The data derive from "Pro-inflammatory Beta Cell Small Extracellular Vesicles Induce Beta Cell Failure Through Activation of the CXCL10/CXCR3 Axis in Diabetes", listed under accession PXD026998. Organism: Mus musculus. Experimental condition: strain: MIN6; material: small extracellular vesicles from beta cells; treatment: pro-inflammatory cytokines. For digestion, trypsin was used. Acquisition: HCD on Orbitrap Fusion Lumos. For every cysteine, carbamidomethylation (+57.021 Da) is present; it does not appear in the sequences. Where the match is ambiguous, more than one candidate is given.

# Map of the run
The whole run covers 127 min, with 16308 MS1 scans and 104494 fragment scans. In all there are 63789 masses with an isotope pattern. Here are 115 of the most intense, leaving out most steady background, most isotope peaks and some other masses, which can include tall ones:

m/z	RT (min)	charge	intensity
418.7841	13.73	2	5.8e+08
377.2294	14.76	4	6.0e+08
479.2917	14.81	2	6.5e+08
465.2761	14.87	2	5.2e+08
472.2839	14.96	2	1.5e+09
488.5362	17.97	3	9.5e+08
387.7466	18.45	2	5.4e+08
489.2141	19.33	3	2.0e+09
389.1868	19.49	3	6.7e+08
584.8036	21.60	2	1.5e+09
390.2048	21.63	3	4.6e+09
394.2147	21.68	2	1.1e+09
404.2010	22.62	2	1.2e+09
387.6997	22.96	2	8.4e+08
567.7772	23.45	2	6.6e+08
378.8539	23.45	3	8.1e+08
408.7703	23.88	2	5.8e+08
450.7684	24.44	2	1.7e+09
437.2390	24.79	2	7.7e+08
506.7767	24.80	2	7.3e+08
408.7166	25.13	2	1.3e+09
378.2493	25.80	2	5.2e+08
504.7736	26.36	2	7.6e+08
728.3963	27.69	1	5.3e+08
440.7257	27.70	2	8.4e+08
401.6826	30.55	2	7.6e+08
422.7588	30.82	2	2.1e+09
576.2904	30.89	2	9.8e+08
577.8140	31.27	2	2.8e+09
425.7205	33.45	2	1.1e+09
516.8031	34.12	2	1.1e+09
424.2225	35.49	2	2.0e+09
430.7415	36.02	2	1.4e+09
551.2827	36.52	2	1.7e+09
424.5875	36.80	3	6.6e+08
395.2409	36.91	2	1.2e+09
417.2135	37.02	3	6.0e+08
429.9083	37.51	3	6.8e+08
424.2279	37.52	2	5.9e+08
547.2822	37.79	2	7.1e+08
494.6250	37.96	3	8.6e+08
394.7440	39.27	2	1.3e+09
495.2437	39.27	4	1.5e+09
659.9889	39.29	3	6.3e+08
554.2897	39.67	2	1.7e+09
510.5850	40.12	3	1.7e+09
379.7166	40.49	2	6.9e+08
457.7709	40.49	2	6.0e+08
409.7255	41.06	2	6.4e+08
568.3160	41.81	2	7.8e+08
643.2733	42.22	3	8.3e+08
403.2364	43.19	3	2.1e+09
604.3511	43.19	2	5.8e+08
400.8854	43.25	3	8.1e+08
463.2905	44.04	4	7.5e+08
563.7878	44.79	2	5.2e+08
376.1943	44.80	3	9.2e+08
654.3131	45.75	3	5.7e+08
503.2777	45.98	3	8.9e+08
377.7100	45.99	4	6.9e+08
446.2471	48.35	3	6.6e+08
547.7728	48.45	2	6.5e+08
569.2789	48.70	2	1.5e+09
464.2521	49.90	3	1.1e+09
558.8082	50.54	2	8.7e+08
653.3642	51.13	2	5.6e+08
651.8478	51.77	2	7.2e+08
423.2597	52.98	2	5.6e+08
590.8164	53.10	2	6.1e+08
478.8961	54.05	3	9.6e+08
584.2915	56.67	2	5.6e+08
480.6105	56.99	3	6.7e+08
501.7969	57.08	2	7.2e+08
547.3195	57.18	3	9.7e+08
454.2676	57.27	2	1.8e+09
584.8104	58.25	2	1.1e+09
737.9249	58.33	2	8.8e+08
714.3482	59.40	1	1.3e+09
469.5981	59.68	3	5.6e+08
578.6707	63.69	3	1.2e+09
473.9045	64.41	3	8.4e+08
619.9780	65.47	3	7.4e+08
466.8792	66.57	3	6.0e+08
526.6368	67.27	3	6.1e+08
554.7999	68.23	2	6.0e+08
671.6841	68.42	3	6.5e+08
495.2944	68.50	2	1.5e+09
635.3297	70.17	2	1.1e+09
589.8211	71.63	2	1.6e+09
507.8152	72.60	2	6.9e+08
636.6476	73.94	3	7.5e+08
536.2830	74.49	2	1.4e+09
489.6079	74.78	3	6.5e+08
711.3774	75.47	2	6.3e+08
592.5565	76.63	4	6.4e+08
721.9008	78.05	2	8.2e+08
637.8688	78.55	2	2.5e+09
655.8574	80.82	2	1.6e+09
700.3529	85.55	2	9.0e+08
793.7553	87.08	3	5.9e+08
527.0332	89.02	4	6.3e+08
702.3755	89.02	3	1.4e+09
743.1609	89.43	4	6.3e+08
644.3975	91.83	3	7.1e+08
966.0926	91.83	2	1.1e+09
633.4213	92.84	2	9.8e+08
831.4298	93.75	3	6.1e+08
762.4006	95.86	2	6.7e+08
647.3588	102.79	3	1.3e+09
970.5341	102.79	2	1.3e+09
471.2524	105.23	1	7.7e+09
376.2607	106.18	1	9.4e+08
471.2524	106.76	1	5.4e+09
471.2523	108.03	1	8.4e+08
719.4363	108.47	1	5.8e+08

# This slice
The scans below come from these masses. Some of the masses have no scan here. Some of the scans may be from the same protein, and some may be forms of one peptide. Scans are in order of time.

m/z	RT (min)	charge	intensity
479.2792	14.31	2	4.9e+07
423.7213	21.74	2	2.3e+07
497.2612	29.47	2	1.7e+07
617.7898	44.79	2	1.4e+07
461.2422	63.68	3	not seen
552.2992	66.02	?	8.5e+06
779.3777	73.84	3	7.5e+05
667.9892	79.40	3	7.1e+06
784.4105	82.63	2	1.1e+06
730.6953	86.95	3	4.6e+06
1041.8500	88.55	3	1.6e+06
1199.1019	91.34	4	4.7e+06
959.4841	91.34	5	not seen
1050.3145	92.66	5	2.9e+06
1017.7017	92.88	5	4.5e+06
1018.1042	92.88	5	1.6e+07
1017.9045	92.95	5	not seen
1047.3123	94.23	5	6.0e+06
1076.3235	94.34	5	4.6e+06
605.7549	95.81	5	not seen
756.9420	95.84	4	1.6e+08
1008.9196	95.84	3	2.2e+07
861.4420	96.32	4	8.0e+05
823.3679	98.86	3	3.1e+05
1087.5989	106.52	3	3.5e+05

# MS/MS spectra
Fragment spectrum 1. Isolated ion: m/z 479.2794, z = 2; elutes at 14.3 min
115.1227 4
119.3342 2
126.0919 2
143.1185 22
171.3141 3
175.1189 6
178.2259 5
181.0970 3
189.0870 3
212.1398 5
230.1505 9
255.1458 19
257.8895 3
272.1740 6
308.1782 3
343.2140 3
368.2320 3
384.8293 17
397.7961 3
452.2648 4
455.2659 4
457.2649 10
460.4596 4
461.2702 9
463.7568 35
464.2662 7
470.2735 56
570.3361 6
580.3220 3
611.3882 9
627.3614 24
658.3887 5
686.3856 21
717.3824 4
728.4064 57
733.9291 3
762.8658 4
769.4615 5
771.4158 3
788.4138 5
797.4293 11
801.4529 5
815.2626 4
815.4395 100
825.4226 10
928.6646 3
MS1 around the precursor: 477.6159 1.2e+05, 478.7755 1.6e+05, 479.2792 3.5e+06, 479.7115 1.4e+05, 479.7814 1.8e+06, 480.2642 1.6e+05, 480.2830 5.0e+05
Ranked matches: none found

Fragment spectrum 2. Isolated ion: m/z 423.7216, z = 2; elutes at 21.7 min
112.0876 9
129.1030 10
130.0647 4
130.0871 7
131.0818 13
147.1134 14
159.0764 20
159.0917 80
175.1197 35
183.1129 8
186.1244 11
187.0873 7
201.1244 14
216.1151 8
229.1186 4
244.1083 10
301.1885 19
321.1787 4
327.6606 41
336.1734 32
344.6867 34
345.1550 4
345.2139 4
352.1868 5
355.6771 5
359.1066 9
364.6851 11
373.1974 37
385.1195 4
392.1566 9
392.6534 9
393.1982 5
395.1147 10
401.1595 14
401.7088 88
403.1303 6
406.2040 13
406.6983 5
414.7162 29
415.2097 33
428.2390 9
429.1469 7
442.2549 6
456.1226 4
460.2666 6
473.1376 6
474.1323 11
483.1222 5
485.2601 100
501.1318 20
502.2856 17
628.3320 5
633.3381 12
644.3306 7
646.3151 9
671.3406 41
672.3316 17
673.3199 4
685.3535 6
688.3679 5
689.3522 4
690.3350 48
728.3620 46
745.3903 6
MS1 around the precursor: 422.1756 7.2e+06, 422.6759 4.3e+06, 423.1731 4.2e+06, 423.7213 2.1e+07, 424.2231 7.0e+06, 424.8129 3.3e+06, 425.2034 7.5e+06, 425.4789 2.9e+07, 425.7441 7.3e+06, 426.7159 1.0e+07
Ranked matches:
- TGWGNRR [0.80]
Peak annotations:
imm R-NH3	112.0876
a2	131.0818
b2	159.0764
imm W	159.0917
y1	175.1197
internal-GW-CO	216.1151
internal-GW	244.1083
b6-H2O++	327.6606
y5-NH3++	336.1734
y5++	344.6867
b3	345.1550
y6-NH3++	364.6851
y6++	373.1974
parent-H2O++	414.7162
parent-NH3++	415.2097
y3-NH3	428.2390
y4-NH3	485.2601
y4	502.2856
a6	644.3306
y5-NH3	671.3406
b6	672.3316
y5	688.3679
y6-NH3	728.3620
y6	745.3903

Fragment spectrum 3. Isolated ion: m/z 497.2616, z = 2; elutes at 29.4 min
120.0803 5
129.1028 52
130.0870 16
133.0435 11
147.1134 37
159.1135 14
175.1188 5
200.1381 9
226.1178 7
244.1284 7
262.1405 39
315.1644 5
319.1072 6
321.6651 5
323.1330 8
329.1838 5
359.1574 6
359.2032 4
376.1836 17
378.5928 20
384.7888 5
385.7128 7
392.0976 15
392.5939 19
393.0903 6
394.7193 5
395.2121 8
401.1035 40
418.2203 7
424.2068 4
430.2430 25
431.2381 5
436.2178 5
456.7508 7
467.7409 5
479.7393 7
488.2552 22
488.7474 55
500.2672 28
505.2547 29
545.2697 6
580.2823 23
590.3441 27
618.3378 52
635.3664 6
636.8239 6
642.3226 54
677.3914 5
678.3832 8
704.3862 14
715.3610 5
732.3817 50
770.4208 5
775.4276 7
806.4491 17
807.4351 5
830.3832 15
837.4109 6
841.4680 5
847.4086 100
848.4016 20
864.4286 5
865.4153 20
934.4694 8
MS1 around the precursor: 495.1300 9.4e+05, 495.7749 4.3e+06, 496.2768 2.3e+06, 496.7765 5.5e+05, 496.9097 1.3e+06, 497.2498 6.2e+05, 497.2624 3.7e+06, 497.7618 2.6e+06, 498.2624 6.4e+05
Ranked matches:
- RGFGSLNDK [0.99]
Peak annotations:
imm F	120.0803
y1-H2O	129.1028
y1-NH3	130.0870
y1	147.1134
y2-H2O	244.1284
y2	262.1405
y3-NH3	359.1574
y3	376.1836
b4	418.2203
b8++	424.2068
parent-H2O++	488.2552
parent-NH3++	488.7474
b5	505.2547
a6	590.3441
b6	618.3378
a7	704.3862
b7-NH3	715.3610
b7	732.3817
b8-NH3	830.3832
y8	837.4109
b8	847.4086
Looks chimeric with: ESLCSAAKPDAPSR (3+), giving y1 175.1188, y3 359.2032, y4 430.2430, y5 545.2697, y6 642.3226, y7 770.4208

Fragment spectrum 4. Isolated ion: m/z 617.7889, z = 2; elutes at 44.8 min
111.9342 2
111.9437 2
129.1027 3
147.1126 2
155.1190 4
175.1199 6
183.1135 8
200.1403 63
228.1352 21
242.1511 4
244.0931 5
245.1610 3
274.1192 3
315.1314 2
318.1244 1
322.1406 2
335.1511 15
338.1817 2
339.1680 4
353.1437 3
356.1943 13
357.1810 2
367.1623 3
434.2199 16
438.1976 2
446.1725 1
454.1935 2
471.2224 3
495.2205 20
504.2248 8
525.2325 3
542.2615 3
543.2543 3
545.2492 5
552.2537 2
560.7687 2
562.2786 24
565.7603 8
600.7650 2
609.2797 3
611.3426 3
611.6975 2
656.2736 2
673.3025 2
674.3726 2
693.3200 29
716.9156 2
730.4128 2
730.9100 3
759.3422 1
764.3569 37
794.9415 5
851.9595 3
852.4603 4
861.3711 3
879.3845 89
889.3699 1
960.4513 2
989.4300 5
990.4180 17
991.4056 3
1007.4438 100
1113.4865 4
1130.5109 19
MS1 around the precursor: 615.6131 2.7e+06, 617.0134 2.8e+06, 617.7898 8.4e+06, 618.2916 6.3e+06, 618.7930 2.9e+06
Ranked matches:
- NLQDAMQVCR [0.99]
From: T-complex protein 1 subunit gamma (Cct3, P80318)
Peak annotations:
y1	175.1199
a2	200.1403
b2	228.1352
internal-LQ	242.1511
internal-QD	244.0931
internal-QDA	315.1314
y2-NH3	318.1244
y2	335.1511
b3-H2O	338.1817
b3-NH3	339.1680
b3	356.1943
internal-LQD	357.1810
y3	434.2199
internal-QDAM	446.1725
b4-NH3	454.1935
b4	471.2224
y8-H2O++	495.2205
y8++	504.2248
b5-NH3	525.2325
b5	542.2615
y4-NH3	545.2492
y9-NH3++	552.2537
y9++	560.7687
y4	562.2786
parent-NH3++	609.2797
b6-NH3	656.2736
b6	673.3025
y5	693.3200
y6	764.3569
y7-H2O	861.3711
y7	879.3845
y8-H2O	989.4300
y8-NH3	990.4180
y8	1007.4438

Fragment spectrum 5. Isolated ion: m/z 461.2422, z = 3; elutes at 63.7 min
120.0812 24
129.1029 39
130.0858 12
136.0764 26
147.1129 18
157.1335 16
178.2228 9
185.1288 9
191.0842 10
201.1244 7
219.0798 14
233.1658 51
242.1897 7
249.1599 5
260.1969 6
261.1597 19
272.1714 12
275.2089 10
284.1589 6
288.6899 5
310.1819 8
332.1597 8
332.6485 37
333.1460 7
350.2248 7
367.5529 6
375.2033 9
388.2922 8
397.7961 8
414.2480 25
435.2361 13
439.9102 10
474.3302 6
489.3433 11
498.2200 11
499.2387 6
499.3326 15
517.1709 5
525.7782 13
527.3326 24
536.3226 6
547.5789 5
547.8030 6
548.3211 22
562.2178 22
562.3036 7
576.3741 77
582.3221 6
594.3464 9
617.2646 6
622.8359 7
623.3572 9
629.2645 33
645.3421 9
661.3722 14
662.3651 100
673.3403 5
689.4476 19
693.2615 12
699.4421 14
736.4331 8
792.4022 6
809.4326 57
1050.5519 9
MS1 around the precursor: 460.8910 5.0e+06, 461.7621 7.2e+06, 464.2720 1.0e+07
Ranked matches:
- M[Oxidation]ALDDMISTLKK [0.99]
From: T-complex protein 1 subunit gamma (Cct3, P80318)
Peak annotations:
y1-H2O	129.1029
y1-NH3	130.0858
y1	147.1129
a2	191.0842
b2	219.0798
y2	275.2089
y5++	288.6899
b3	332.1597
y3	388.2922
parent-CH4SO+++	439.9102
y4	489.3433
b5-CH4SO	498.2200
y9++	525.7782
b5	562.2178
y5	576.3741
y10++	582.3221
b6-CH4SO	629.2645
b6	693.2615
y9	1050.5519
Looks chimeric with: IFNLYPR (2+), giving b2 261.1597, y2 272.1714, b3 375.2033, y3 435.2361, y4 548.3211, y5 662.3651, y6 809.4326

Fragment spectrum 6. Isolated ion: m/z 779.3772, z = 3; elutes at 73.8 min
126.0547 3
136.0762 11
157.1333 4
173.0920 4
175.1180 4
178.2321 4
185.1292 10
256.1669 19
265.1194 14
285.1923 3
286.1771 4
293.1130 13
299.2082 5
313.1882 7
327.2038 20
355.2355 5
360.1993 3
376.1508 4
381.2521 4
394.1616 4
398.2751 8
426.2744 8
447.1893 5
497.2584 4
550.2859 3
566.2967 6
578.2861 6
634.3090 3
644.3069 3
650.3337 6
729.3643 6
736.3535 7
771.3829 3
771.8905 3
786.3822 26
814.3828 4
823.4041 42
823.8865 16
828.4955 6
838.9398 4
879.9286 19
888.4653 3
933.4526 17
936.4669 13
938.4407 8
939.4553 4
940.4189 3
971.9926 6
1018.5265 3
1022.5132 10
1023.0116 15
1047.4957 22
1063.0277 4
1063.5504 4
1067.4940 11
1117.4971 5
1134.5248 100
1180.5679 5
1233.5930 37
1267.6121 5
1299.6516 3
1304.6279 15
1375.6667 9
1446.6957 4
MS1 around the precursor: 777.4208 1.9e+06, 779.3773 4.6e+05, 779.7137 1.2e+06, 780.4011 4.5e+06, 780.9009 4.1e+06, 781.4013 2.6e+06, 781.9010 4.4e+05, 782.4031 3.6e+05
Ranked matches:
- YETALLSSGFSLEDPQTHANR [0.99]
From: Heat shock protein HSP 90-alpha (Hsp90aa1, P07901)
Peak annotations:
imm Y	136.0762
y1	175.1180
a2	265.1194
internal-TAL	286.1771
b2	293.1130
y3	360.1993
b3-H2O	376.1508
b3	394.1616
b4-H2O	447.1893
y4	497.2584
a5	550.2859
b5	578.2861
y11++	634.3090
y13++	736.3535
y15-H2O++	814.3828
y7	823.4041
y16++	879.9286
y17++	936.4669
y8	938.4407
y18++	971.9926
y19++	1022.5132
y19++ isotope	1023.0116
y9	1067.4940
y10	1180.5679
y11	1267.6121

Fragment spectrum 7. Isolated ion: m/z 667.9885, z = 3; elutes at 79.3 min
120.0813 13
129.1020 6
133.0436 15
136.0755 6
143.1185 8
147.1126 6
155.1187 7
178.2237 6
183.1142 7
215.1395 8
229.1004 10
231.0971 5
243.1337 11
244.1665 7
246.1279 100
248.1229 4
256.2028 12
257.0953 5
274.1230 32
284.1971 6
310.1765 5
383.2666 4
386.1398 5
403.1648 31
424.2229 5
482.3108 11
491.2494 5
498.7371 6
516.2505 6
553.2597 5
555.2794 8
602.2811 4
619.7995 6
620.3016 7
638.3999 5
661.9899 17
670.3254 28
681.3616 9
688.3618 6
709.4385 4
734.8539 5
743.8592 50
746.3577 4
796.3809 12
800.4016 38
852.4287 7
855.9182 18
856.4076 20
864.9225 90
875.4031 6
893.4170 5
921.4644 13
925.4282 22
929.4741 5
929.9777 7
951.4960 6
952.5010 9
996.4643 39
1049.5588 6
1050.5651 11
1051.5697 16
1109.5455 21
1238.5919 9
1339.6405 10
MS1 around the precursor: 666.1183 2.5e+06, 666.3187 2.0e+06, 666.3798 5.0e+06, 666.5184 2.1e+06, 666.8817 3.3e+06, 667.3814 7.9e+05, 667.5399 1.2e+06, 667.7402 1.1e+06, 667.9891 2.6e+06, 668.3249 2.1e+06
Ranked matches:
- CLELFTELAEDKENYK [0.99]
From: Heat shock protein HSP 90-alpha (Hsp90aa1, P07901)
Peak annotations:
imm F	120.0813
y1-H2O	129.1020
a1	133.0436
imm Y	136.0755
y1	147.1126
internal-LE-CO	215.1395
internal-TE	231.0971
internal-LE	243.1337
a2	246.1279
b2	274.1230
y2	310.1765
b3	403.1648
y3	424.2229
internal-ELFT	491.2494
y8++	498.7371
b4	516.2505
y4	553.2597
y9++	555.2794
y10++	619.7995
y10++ isotope	620.3016
parent-H2O+++	661.9899
y11++	670.3254
y5	681.3616
y12-H2O++	734.8539
y12++	743.8592
b6-H2O	746.3577
y6	796.3809
y13++	800.4016
y14-H2O++	855.9182
y14-NH3++	856.4076
y14++	864.9225
b7-H2O	875.4031
b7	893.4170
y15++	921.4644
y7	925.4282
y8	996.4643
y9	1109.5455
y10	1238.5919
y11	1339.6405

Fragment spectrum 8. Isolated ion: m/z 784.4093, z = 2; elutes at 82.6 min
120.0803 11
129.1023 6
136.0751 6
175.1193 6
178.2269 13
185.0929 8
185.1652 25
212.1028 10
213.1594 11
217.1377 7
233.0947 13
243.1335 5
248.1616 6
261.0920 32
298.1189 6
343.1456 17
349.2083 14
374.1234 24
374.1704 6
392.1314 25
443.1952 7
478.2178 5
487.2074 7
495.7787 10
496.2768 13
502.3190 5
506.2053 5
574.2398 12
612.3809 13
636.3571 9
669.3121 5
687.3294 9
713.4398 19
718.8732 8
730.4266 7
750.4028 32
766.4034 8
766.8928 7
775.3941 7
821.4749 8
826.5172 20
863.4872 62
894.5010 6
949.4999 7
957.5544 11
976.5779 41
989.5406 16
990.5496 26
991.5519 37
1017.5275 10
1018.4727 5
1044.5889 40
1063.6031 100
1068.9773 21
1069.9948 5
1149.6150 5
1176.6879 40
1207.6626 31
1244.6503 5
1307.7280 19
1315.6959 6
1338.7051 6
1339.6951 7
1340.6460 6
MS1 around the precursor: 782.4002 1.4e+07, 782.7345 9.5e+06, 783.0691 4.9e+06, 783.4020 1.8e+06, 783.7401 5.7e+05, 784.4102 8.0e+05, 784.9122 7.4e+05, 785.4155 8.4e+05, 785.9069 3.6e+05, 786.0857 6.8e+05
Ranked matches:
- EMMLSIINSSITTK [0.99]
From: T-complex protein 1 subunit gamma (Cct3, P80318)
Peak annotations:
y1-H2O	129.1023
a2	233.0947
y2	248.1616
b2	261.0920
y3	349.2083
b3-H2O	374.1234
b3	392.1314
b4-H2O	487.2074
b5-H2O	574.2398
y6	636.3571
b6-H2O	687.3294
y7	750.4028
y8	863.4872
y9	976.5779
y10	1063.6031
y11	1176.6879
y12	1307.7280

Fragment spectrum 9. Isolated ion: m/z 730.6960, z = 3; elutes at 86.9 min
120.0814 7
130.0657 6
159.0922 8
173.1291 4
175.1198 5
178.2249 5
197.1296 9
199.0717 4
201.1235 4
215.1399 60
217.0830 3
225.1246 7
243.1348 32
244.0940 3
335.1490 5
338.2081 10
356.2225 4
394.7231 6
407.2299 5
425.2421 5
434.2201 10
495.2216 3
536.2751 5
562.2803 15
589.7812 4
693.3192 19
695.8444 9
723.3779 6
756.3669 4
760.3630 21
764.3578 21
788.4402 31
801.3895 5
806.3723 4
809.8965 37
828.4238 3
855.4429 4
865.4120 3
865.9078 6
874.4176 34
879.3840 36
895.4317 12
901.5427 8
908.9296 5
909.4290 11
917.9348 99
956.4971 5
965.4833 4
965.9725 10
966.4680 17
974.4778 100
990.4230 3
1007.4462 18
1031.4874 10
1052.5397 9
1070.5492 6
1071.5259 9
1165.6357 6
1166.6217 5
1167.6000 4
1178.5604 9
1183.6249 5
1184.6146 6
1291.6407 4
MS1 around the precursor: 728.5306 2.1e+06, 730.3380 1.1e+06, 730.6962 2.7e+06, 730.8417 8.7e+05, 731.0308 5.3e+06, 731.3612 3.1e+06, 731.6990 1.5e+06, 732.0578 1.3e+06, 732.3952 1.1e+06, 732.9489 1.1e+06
Compared with scan 4, this peptide measures about 955.50 Da heavier. Recurring here: scan 4's y1, y2, y3, y4, y5, y6, y7 and y8.
Ranked matches:
- EILSEVERNLQDAMQVCR [0.99]
From: T-complex protein 1 subunit gamma (Cct3, P80318)
Peak annotations:
internal-LS-CO	173.1291
y1	175.1198
internal-SE-H2O	199.0717
internal-LS	201.1235
a2	215.1399
internal-SE	217.0830
b2-H2O	225.1246
b2	243.1348
internal-QD	244.0940
y2	335.1490
b3-H2O	338.2081
b3	356.2225
b4-H2O	425.2421
y3	434.2201
y8-H2O++	495.2216
y4	562.2803
y5	693.3192
y11++	695.8444
y12++	760.3630
y6	764.3578
y13-NH3++	801.3895
y13++	809.8965
y14-H2O++	865.4120
y14-NH3++	865.9078
y14++	874.4176
y7	879.3840
y15-H2O++	908.9296
y15-NH3++	909.4290
y15++	917.9348
y16-NH3++	965.9725
y16-NH3++ isotope	966.4680
y16++	974.4778
y8-NH3	990.4230
y8	1007.4462
b9-H2O	1052.5397
b9	1070.5492
b10-H2O	1165.6357
b10-NH3	1166.6217

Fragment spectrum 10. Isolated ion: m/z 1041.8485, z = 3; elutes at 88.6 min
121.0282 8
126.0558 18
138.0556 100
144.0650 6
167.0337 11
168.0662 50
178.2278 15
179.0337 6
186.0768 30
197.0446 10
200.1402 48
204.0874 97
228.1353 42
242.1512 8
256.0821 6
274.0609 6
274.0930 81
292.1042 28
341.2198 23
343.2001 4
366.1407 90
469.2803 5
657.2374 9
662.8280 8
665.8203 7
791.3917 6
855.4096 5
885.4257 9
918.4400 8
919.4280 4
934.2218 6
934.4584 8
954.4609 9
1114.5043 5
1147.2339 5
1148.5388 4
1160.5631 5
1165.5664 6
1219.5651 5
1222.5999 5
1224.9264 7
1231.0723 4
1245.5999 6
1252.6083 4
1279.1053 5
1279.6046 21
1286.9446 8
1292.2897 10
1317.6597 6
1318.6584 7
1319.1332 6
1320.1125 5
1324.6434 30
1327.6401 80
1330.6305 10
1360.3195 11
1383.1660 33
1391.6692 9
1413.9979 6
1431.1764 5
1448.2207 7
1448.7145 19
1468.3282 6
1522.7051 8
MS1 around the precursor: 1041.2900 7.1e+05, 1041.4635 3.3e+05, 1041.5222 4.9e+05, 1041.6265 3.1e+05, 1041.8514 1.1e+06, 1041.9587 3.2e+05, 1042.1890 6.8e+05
Ranked matches:
- NIIQPPSCVLHYYN[Deamidated]VPLCVTEETFTK [0.45]
- NIIQPPSCVLHYYNVPLCVTEETFTK picked at isotope +1 [0.40]
A deamidated peptide is hard to tell from a heavier isotope of the unmodified one.
From: Heterogeneous nuclear ribonucleoprotein L-like (Hnrnpll, Q921F4), if the peptide is right
Peak annotations for the first candidate:
a2	200.1402
b2	228.1353
b3	341.2198
b4	469.2803
y11++	662.8280
y7	855.4096
y8	954.4609
y9	1114.5043
y20++	1231.0723
y21++	1279.6046
y22-H2O++	1319.1332
y11	1324.6434
y23-H2O++	1383.1660
y24++	1448.7145

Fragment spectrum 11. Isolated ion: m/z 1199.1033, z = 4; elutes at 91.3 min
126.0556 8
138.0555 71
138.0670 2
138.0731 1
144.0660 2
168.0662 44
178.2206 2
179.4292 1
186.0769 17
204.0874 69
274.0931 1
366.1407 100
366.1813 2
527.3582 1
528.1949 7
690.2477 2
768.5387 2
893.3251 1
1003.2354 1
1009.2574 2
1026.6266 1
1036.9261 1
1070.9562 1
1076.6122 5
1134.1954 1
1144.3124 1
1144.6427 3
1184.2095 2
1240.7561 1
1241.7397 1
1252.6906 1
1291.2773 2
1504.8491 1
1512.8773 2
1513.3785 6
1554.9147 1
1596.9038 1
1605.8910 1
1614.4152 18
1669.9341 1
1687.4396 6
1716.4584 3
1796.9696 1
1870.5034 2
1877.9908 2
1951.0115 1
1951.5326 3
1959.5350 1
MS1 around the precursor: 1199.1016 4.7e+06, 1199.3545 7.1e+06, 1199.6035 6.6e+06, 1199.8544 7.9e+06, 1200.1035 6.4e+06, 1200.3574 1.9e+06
Ranked matches:
- VTN[Glycan:HexNAc4Hex5Fuc1]ETLTLTFTVLQDIPVRDLKPAIVK [0.90]
Peak annotations:
HexNAc fragment oxonium	138.0555
HexNAc fragment oxonium	144.0660
HexNAc-2H2O oxonium	168.0662
HexNAc-H2O oxonium	186.0769
HexNAc oxonium	204.0874
HexHexNAc oxonium	366.1407
y5	527.3582
Hex2HexNAc oxonium	528.1949
y7	768.5387
y18++	1026.6266
Y1+++	1076.6122
Y2+++	1144.3124
Y2+++ isotope	1144.6427
y21++	1184.2095
y22++	1240.7561
y23++	1291.2773
Y0++	1512.8773
Y0++ isotope	1513.3785
Y1++	1614.4152
Y1+Fuc++	1687.4396

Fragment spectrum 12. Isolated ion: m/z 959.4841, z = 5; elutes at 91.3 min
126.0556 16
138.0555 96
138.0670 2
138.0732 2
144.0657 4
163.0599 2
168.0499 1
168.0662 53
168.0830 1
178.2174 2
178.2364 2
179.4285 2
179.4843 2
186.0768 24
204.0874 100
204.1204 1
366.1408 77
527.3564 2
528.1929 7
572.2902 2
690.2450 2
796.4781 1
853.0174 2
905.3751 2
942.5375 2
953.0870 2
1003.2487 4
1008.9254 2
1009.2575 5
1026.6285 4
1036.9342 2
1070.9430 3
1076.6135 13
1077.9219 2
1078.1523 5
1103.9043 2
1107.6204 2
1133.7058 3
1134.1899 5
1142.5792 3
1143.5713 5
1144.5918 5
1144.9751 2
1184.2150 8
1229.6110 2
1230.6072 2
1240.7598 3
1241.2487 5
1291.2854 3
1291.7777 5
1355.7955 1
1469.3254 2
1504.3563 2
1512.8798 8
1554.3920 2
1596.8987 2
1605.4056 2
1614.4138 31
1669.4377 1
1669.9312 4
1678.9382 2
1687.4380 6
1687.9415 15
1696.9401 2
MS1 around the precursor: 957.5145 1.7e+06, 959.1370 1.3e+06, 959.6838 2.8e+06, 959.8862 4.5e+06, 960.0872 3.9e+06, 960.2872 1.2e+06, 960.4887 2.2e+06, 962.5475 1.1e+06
Ranked matches:
- VTN[Glycan:HexNAc4Hex5Fuc1]ETLTLTFTVLQDIPVRDLKPAIVK [0.90]
Peak annotations:
HexNAc fragment oxonium	138.0555
HexNAc fragment oxonium	144.0657
HexNAc-2H2O oxonium	168.0662
HexNAc-H2O oxonium	186.0768
HexNAc oxonium	204.0874
HexHexNAc oxonium	366.1408
y5	527.3564
Hex2HexNAc oxonium	528.1929
y14++	796.4781
y15++	853.0174
y17++	953.0870
Y0+++	1008.9254
Y0+++ isotope	1009.2575
y18++	1026.6285
Y1+++	1076.6135
y21++	1184.2150
y22++	1240.7598
y23++	1291.2854
y23++ isotope	1291.7777
y24++	1355.7955
Y0++	1512.8798
Y1++	1614.4138
Y1+Fuc++	1687.4380
Y1+Fuc++ isotope	1687.9415

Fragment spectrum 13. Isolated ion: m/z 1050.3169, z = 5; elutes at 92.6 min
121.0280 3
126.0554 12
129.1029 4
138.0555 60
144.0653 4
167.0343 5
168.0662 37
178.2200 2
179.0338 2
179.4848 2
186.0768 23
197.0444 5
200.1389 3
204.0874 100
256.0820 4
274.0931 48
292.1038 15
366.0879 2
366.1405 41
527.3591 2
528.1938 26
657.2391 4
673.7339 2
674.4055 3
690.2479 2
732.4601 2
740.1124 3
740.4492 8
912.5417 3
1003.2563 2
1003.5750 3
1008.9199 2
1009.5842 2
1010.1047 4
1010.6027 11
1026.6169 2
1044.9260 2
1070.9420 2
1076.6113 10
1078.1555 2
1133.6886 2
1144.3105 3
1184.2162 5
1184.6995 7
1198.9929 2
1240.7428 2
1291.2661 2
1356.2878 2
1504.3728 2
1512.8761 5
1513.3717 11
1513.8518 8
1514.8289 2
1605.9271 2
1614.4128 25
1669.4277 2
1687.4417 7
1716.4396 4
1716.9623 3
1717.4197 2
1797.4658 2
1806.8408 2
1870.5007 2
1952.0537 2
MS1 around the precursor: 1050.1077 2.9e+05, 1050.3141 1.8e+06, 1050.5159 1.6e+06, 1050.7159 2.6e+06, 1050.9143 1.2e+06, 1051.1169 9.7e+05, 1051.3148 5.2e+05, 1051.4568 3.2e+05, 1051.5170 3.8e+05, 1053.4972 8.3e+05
Ranked matches:
- VTN[Glycan:HexNAc4Hex6Fuc1NeuAc1]ETLTLTFTVLQDIPVRDLKPAIVK picked at isotope +1 [0.90]
Peak annotations:
y1-H2O	129.1029
HexNAc fragment oxonium	138.0555
HexNAc fragment oxonium	144.0653
HexNAc-2H2O oxonium	168.0662
HexNAc-H2O oxonium	186.0768
HexNAc oxonium	204.0874
NeuAc-H2O oxonium	274.0931
NeuAc oxonium	292.1038
HexHexNAc oxonium	366.1405
y5	527.3591
Hex2HexNAc oxonium	528.1938
HexHexNAcNeuAc oxonium	657.2391
y13++	732.4601
Y0+++	1008.9199
y18++	1026.6169
Y1+++	1076.6113
y20++	1133.6886
Y2+++	1144.3105
y21++	1184.2162
y22++	1240.7428
y23++	1291.2661
Y0++	1512.8761
Y0++ isotope	1513.3717
Y1++	1614.4128
Y1+Fuc++	1687.4417

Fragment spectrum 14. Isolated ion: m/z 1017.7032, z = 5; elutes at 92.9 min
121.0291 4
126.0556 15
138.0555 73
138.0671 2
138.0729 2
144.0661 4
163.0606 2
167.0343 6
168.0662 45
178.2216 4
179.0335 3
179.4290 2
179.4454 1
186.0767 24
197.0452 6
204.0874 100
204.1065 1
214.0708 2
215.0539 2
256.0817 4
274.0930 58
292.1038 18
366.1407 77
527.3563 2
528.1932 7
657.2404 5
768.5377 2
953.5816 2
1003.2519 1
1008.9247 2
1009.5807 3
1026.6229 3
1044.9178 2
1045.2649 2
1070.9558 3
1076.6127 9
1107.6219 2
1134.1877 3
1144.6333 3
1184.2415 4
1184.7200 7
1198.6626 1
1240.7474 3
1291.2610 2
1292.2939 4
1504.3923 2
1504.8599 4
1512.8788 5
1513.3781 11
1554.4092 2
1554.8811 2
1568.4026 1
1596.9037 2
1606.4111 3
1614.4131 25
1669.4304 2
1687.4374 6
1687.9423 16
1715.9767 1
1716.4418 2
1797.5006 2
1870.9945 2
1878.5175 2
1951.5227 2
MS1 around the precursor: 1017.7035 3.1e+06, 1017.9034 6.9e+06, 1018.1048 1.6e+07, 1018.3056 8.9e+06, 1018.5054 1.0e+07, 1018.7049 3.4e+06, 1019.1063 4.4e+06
Ranked matches: unassigned

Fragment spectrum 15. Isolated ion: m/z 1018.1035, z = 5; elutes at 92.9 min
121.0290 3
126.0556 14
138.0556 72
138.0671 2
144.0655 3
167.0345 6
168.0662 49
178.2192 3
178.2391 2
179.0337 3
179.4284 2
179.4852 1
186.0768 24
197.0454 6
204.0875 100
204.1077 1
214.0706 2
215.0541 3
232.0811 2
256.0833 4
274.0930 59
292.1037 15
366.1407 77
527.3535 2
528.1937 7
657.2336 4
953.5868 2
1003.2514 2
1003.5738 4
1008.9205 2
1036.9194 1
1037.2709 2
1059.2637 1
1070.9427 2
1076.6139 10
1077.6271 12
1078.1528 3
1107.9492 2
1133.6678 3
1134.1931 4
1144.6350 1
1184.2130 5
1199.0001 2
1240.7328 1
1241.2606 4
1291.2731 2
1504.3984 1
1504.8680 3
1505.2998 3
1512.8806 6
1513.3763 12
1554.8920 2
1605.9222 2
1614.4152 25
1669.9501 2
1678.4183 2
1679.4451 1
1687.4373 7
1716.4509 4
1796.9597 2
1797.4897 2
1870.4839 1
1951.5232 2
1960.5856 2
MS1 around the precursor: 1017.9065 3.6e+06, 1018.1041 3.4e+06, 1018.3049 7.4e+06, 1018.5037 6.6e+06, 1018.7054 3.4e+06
Ranked matches: unassigned

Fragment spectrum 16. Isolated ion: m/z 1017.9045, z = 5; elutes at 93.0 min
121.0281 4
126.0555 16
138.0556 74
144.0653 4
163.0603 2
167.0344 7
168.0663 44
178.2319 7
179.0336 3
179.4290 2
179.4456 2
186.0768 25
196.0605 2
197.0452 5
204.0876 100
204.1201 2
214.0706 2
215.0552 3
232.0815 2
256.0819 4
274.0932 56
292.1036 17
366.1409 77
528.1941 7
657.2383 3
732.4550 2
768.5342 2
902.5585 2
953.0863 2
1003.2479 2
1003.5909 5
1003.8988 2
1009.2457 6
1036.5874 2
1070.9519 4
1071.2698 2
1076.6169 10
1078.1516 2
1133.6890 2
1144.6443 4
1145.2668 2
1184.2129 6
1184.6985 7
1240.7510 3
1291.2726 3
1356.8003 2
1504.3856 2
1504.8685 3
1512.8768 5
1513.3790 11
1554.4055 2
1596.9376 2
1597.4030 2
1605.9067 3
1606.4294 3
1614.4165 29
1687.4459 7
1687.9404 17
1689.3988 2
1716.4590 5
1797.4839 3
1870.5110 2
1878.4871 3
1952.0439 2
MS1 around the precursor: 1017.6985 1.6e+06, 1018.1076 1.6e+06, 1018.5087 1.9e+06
Ranked matches:
- VTN[Glycan:HexNAc4Hex5Fuc1NeuAc1]ETLTLTFTVLQDIPVRDLKPAIVK picked at isotope +1 [0.90]
Peak annotations:
HexNAc fragment oxonium	138.0556
HexNAc fragment oxonium	144.0653
HexNAc-2H2O oxonium	168.0663
HexNAc-H2O oxonium	186.0768
HexNAc oxonium	204.0876
NeuAc-H2O oxonium	274.0932
NeuAc oxonium	292.1036
HexHexNAc oxonium	366.1409
Hex2HexNAc oxonium	528.1941
HexHexNAcNeuAc oxonium	657.2383
y13++	732.4550
y7	768.5342
y16++	902.5585
y17++	953.0863
Y1+++	1076.6169
y20++	1133.6890
y21++	1184.2129
y22++	1240.7510
y23++	1291.2726
Y0++	1512.8768
Y0++ isotope	1513.3790
Y1++	1614.4165
Y1+Fuc++	1687.4459
Y1+Fuc++ isotope	1687.9404

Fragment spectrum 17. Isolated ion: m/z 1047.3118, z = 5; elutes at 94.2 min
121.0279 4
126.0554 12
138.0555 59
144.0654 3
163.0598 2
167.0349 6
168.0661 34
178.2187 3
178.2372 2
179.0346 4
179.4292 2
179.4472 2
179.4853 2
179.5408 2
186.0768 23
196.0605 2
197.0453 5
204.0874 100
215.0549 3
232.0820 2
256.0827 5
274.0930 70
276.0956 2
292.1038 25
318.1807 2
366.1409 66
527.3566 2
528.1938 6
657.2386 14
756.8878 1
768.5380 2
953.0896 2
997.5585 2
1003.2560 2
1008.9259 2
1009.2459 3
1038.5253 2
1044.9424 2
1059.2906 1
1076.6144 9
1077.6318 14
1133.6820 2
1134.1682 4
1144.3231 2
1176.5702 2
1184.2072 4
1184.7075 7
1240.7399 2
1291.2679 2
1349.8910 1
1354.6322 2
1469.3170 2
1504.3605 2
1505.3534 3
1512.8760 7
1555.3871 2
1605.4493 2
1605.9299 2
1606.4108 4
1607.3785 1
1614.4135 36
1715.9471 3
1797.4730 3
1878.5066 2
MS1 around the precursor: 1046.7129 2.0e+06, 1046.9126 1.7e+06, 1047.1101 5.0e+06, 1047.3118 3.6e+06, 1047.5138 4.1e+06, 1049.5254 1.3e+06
Ranked matches:
- VTNETLTLTFTVLQDIPVRDLKPAIVK carrying about 2206 Da of N-glycan of unsettled composition, taking the precursor as the M+2 isotope peak [0.90]
Peak annotations:
HexNAc fragment oxonium	138.0555
HexNAc fragment oxonium	144.0654
HexNAc-2H2O oxonium	168.0661
HexNAc-H2O oxonium	186.0768
HexNAc oxonium	204.0874
NeuAc-H2O oxonium	274.0930
NeuAc oxonium	292.1038
HexHexNAc oxonium	366.1409
y5	527.3566
Hex2HexNAc oxonium	528.1938
HexHexNAcNeuAc oxonium	657.2386
y7	768.5380
y17++	953.0896
Y0+++	1008.9259
Y1+++	1076.6144
y20++	1133.6820
Y2+++	1144.3231
y21++	1184.2072
y21++ isotope	1184.7075
y22++	1240.7399
y23++	1291.2679
Y0++	1512.8760
Y1++	1614.4135
Y2++	1715.9471

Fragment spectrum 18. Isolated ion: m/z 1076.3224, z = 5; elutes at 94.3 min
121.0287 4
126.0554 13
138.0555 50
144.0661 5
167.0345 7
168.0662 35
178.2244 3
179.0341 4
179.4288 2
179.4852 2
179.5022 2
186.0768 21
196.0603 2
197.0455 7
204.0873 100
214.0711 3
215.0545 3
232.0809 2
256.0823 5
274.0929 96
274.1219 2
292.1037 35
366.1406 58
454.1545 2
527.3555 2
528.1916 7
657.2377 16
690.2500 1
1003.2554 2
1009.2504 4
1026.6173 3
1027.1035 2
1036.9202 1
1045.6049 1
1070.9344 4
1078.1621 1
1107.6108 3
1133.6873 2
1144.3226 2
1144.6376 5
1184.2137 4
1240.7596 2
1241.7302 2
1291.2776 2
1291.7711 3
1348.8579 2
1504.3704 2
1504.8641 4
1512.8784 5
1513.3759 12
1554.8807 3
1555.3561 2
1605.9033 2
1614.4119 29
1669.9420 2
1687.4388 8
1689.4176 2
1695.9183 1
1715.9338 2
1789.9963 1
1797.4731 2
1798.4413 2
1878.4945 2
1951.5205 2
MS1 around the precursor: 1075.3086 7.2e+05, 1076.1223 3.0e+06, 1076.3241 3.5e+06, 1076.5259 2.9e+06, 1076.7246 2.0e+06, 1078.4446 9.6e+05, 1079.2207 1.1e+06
Ranked matches:
- VTN[Glycan:HexNAc4Hex5Fuc1NeuAc2]ETLTLTFTVLQDIPVRDLKPAIVK picked at isotope +2 [0.90]
Peak annotations:
HexNAc fragment oxonium	138.0555
HexNAc fragment oxonium	144.0661
HexNAc-2H2O oxonium	168.0662
HexNAc-H2O oxonium	186.0768
HexNAc oxonium	204.0873
NeuAc-H2O oxonium	274.0929
NeuAc oxonium	292.1037
HexHexNAc oxonium	366.1406
y5	527.3555
Hex2HexNAc oxonium	528.1916
HexHexNAcNeuAc oxonium	657.2377
y18++	1026.6173
y20++	1133.6873
Y2+++	1144.3226
y21++	1184.2137
y22++	1240.7596
y23++	1291.2776
y23++ isotope	1291.7711
y12	1348.8579
Y0++	1512.8784
Y0++ isotope	1513.3759
Y1++	1614.4119
Y1+Fuc++	1687.4388
Y2++	1715.9338

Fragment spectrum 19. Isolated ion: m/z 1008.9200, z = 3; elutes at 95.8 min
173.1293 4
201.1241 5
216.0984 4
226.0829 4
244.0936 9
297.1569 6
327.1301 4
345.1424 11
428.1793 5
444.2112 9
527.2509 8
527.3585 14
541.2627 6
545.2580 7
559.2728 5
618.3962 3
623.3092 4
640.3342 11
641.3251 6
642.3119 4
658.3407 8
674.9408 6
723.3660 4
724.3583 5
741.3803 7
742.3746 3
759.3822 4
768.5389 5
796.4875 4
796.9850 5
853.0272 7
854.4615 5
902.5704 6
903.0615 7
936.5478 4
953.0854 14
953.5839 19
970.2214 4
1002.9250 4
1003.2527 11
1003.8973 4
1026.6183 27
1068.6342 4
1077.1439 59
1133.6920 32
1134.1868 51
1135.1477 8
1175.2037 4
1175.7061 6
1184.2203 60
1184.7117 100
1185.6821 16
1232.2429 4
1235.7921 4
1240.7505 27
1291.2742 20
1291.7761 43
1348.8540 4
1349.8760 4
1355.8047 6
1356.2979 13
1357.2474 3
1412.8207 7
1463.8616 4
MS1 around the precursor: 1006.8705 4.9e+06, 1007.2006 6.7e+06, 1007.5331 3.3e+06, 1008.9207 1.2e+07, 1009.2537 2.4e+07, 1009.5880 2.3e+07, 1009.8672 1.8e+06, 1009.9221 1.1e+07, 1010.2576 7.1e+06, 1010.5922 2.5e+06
Ranked matches:
- VTNETLTLTFTVLQDIPVRDLKPAIVK [0.99]
Peak annotations:
a2	173.1293
b2	201.1241
internal-TN	216.0984
internal-NE-H2O	226.0829
internal-NE	244.0936
b3-H2O	297.1569
internal-TNE-H2O	327.1301
internal-TNE	345.1424
b4	444.2112
b5-H2O	527.2509
y5	527.3585
b5	545.2580
y11++	618.3962
b6-H2O	640.3342
b6-NH3	641.3251
b6	658.3407
y12++	674.9408
b7-H2O	741.3803
b7-NH3	742.3746
y7	768.5389
y14++	796.4875
y14++ isotope	796.9850
y15++	853.0272
b8-H2O	854.4615
y16++	902.5704
y17++	953.0854
y17++ isotope	953.5839
parent-H2O+++	1002.9250
parent-NH3+++	1003.2527
y18++	1026.6183
y19-NH3++	1068.6342
y19++	1077.1439
y20++	1133.6920
y20++ isotope	1134.1868
y21-H2O++	1175.2037
y21-NH3++	1175.7061
y21++	1184.2203
y21++ isotope	1184.7117
y22-NH3++	1232.2429
y11	1235.7921
y22++	1240.7505
y23++	1291.2742
y23++ isotope	1291.7761
y24++	1355.8047
y24++ isotope	1356.2979
y25++	1412.8207

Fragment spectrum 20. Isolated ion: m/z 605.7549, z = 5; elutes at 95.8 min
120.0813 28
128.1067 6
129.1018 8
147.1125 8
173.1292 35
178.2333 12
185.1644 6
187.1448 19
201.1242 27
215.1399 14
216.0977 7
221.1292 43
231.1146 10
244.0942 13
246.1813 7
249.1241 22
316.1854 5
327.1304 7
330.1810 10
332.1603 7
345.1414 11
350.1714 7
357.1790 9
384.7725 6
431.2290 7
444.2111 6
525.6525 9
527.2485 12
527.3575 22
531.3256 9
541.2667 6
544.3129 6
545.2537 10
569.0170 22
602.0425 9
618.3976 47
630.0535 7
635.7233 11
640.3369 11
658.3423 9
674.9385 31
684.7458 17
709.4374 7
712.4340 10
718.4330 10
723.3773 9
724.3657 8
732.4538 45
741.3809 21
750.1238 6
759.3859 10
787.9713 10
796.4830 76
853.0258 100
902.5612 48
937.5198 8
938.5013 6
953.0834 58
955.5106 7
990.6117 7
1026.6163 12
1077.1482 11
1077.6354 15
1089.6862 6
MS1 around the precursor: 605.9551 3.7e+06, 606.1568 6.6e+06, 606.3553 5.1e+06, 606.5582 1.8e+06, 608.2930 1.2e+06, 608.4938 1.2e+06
The same neutral mass as scan 19, in a different charge state and at about the same time. Recurring here: that scan's y11++, y12++, y14++, y15++, y16++, y17++, y18++ and y19++.
Ranked matches:
- VTNETLTLTFTVLQDIPVRDLKPAIVK [0.99]
Peak annotations:
imm F	120.0813
y1-H2O	129.1018
y1	147.1125
a2	173.1292
internal-TL-CO	187.1448
b2	201.1242
internal-TL	215.1399
internal-TN	216.0977
internal-TF-CO	221.1292
internal-TF-H2O	231.1146
internal-NE	244.0942
y2	246.1813
internal-TF	249.1241
internal-TLT	316.1854
internal-TNE-H2O	327.1304
internal-TFT-H2O	332.1603
internal-TNE	345.1414
internal-TFT	350.1714
internal-LQD	357.1790
y7++	384.7725
b4	444.2111
b5-H2O	527.2485
y5	527.3575
y14+++	531.3256
b5	545.2537
y15+++	569.0170
y16+++	602.0425
y11++	618.3976
y17+++	635.7233
b6-H2O	640.3369
b6	658.3423
y12++	674.9385
y18+++	684.7458
internal-PVRDLK	709.4374
y19+++	718.4330
y13++	732.4538
b7-H2O	741.3809
b7	759.3859
y14-NH3++	787.9713
y14++	796.4830
y15++	853.0258
y16++	902.5612
y17++	953.0834
b9-H2O	955.5106
y18++	1026.6163
y19++	1077.1482

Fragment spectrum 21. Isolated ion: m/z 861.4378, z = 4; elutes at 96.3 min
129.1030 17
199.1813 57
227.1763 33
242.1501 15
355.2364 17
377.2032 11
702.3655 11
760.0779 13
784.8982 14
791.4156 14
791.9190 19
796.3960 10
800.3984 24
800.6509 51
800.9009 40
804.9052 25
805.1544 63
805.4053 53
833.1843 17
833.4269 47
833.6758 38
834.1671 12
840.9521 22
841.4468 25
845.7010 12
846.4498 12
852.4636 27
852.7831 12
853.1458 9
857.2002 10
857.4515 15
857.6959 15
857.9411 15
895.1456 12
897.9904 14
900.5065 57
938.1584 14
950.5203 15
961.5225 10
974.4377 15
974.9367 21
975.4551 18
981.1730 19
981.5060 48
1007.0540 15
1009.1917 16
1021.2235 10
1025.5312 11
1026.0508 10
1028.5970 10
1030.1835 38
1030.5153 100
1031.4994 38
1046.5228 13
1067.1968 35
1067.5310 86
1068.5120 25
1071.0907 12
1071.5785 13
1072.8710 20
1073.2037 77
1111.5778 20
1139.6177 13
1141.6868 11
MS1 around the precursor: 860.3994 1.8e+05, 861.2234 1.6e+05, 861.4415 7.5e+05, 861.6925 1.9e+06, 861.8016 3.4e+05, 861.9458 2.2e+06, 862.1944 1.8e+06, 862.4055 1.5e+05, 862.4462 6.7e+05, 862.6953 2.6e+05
Ranked matches:
- ILQM[Oxidation]EEEYIHQLCEDIIQLKPDVVITEK [0.90]
From: T-complex protein 1 subunit gamma (Cct3, P80318)
Peak annotations:
y1-H2O	129.1030
a2	199.1813
b2	227.1763
b3	355.2364
y3	377.2032
y19+++	760.0779
y26++++	804.9052
y26++++ isotope	805.1544
y26++++ 2nd isotope	805.4053
parent-NH3++++	857.2002
parent-NH3++++ isotope	857.4515
parent-NH3++++ 2nd isotope	857.6959
parent-NH3++++ 3rd isotope	857.9411
y22+++	895.1456
y8	900.5065
y23+++	938.1584
y16++	950.5203
b15++	974.4377
b15++ isotope	974.9367
y24+++	981.1730
y24+++ isotope	981.5060
y17++	1007.0540
y9	1028.5970
y25+++	1030.1835
y25+++ isotope	1030.5153
y18++	1071.0907
y26+++	1072.8710
y19++	1139.6177
y10	1141.6868

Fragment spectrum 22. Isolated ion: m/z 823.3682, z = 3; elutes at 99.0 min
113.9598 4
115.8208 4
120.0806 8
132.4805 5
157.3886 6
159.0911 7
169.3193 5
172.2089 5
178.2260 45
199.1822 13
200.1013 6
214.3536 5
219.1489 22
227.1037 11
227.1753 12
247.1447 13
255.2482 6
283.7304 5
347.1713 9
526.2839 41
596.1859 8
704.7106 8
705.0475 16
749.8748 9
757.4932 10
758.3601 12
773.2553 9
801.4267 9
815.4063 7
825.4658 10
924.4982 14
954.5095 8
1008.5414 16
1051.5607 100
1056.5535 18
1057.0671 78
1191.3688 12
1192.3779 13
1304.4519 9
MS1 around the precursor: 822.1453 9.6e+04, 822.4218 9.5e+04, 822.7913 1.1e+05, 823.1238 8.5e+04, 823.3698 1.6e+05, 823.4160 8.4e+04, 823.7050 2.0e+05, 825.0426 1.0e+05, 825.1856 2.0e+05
Ranked matches:
- VFIMDNCEELIPEYLNFIR + an iron(III) ion in place of three protons (+52.911 Da) (site open) [0.40]
From: Heat shock protein HSP 90-alpha (Hsp90aa1, P07901), if the peptide is right
Peak annotations:
imm F	120.0806
a2	219.1489
b2	247.1447
y8++	526.2839
b6	773.2553
y6	825.4658
y7	954.5095
y8	1051.5607
b9	1191.3688
b9 isotope	1192.3779
b10	1304.4519

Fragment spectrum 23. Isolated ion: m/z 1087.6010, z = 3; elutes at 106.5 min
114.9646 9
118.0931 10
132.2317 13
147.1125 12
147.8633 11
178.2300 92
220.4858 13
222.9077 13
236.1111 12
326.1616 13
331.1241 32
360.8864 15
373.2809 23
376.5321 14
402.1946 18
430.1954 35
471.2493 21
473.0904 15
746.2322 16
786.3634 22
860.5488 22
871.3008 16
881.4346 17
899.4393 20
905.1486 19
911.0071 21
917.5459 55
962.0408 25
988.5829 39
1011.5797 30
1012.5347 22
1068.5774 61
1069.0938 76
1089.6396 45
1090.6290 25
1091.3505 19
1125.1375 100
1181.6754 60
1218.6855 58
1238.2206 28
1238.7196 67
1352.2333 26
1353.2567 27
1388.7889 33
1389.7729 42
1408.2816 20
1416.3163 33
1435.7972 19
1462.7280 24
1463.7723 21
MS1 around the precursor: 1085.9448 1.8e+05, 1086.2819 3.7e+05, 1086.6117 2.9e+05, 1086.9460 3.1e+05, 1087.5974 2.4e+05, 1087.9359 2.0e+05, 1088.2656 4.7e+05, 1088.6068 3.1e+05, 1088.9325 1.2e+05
Ranked matches:
- SENVQDLLLLDVTPLSLGIETAGGVMTVLIK with a sodium ion in place of a proton (+21.982 Da); the site is not settled [0.40]
From: Heat shock cognate 71 kDa protein (Hspa8, P63017), if the peptide is right
Peak annotations:
y1	147.1125
b3	331.1241
y3	373.2809
b4	430.1954
b7	786.3634
b8-H2O	881.4346
b8	899.4393
y9	917.5459
y10	988.5829
b9	1012.5347
y21++	1068.5774
y11	1089.6396
y22++	1125.1375
y23++	1181.6754
y12	1218.6855
y24++	1238.2206
y24++ isotope	1238.7196
y14	1388.7889
y27++	1416.3163
b13	1462.7280

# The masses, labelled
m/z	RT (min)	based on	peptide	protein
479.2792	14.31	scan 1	unassigned	-
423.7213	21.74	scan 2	TGWGNRR (uncertain)	-
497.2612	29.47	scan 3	RGFGSLNDK	-
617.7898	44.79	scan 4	NLQDAMQVCR	Cct3
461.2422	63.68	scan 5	M[Oxidation]ALDDMISTLKK	Cct3
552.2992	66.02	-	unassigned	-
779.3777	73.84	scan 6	YETALLSSGFSLEDPQTHANR	Hsp90aa1
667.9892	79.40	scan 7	CLELFTELAEDKENYK	Hsp90aa1
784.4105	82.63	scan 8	EMMLSIINSSITTK	Cct3
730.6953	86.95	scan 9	EILSEVERNLQDAMQVCR	Cct3
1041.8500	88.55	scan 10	NIIQPPSCVLHYYN[Deamidated]VPLCVTEETFTK (only a guess)	Hnrnpll, if the peptide is right
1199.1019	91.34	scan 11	VTN[Glycan:HexNAc4Hex5Fuc1]ETLTLTFTVLQDIPVRDLKPAIVK	-
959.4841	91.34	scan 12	VTN[Glycan:HexNAc4Hex5Fuc1]ETLTLTFTVLQDIPVRDLKPAIVK	-
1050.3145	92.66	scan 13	VTN[Glycan:HexNAc4Hex6Fuc1NeuAc1]ETLTLTFTVLQDIPVRDLKPAIVK picked at isotope +1	-
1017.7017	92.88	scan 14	unassigned	-
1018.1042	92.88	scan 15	unassigned	-
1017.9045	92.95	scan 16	VTN[Glycan:HexNAc4Hex5Fuc1NeuAc1]ETLTLTFTVLQDIPVRDLKPAIVK picked at isotope +1	-
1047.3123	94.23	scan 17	VTNETLTLTFTVLQDIPVRDLKPAIVK plus an N-glycan near 2206 Da; its composition is open, taking the precursor as the M+2 isotope peak	-
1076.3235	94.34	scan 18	VTN[Glycan:HexNAc4Hex5Fuc1NeuAc2]ETLTLTFTVLQDIPVRDLKPAIVK picked at isotope +2	-
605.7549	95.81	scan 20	VTNETLTLTFTVLQDIPVRDLKPAIVK	-
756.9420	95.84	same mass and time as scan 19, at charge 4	VTNETLTLTFTVLQDIPVRDLKPAIVK	-
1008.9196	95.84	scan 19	VTNETLTLTFTVLQDIPVRDLKPAIVK	-
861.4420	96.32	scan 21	ILQM[Oxidation]EEEYIHQLCEDIIQLKPDVVITEK	Cct3
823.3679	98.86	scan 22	VFIMDNCEELIPEYLNFIR + an iron(III) ion in place of three protons (+52.911 Da) (site open) (only a guess)	Hsp90aa1, if the peptide is right
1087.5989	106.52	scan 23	SENVQDLLLLDVTPLSLGIETAGGVMTVLIK plus a sodium ion in place of a proton (+21.982 Da), site not determined (only a guess)	Hspa8, if the peptide is right

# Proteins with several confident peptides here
- Scans 4, 5, 8, 9 and 21: 5 peptides of T-complex protein 1 subunit gamma (Cct3, P80318). These scans cover residues 128-139, 150-163, 267-294 and 382-399 of its 545 residues.
- Scans 6 and 7: 2 peptides of Heat shock protein HSP 90-alpha (Hsp90aa1, P07901). These scans cover residues 421-436 and 668-688 of its 733 residues. Scan 22 may belong here too.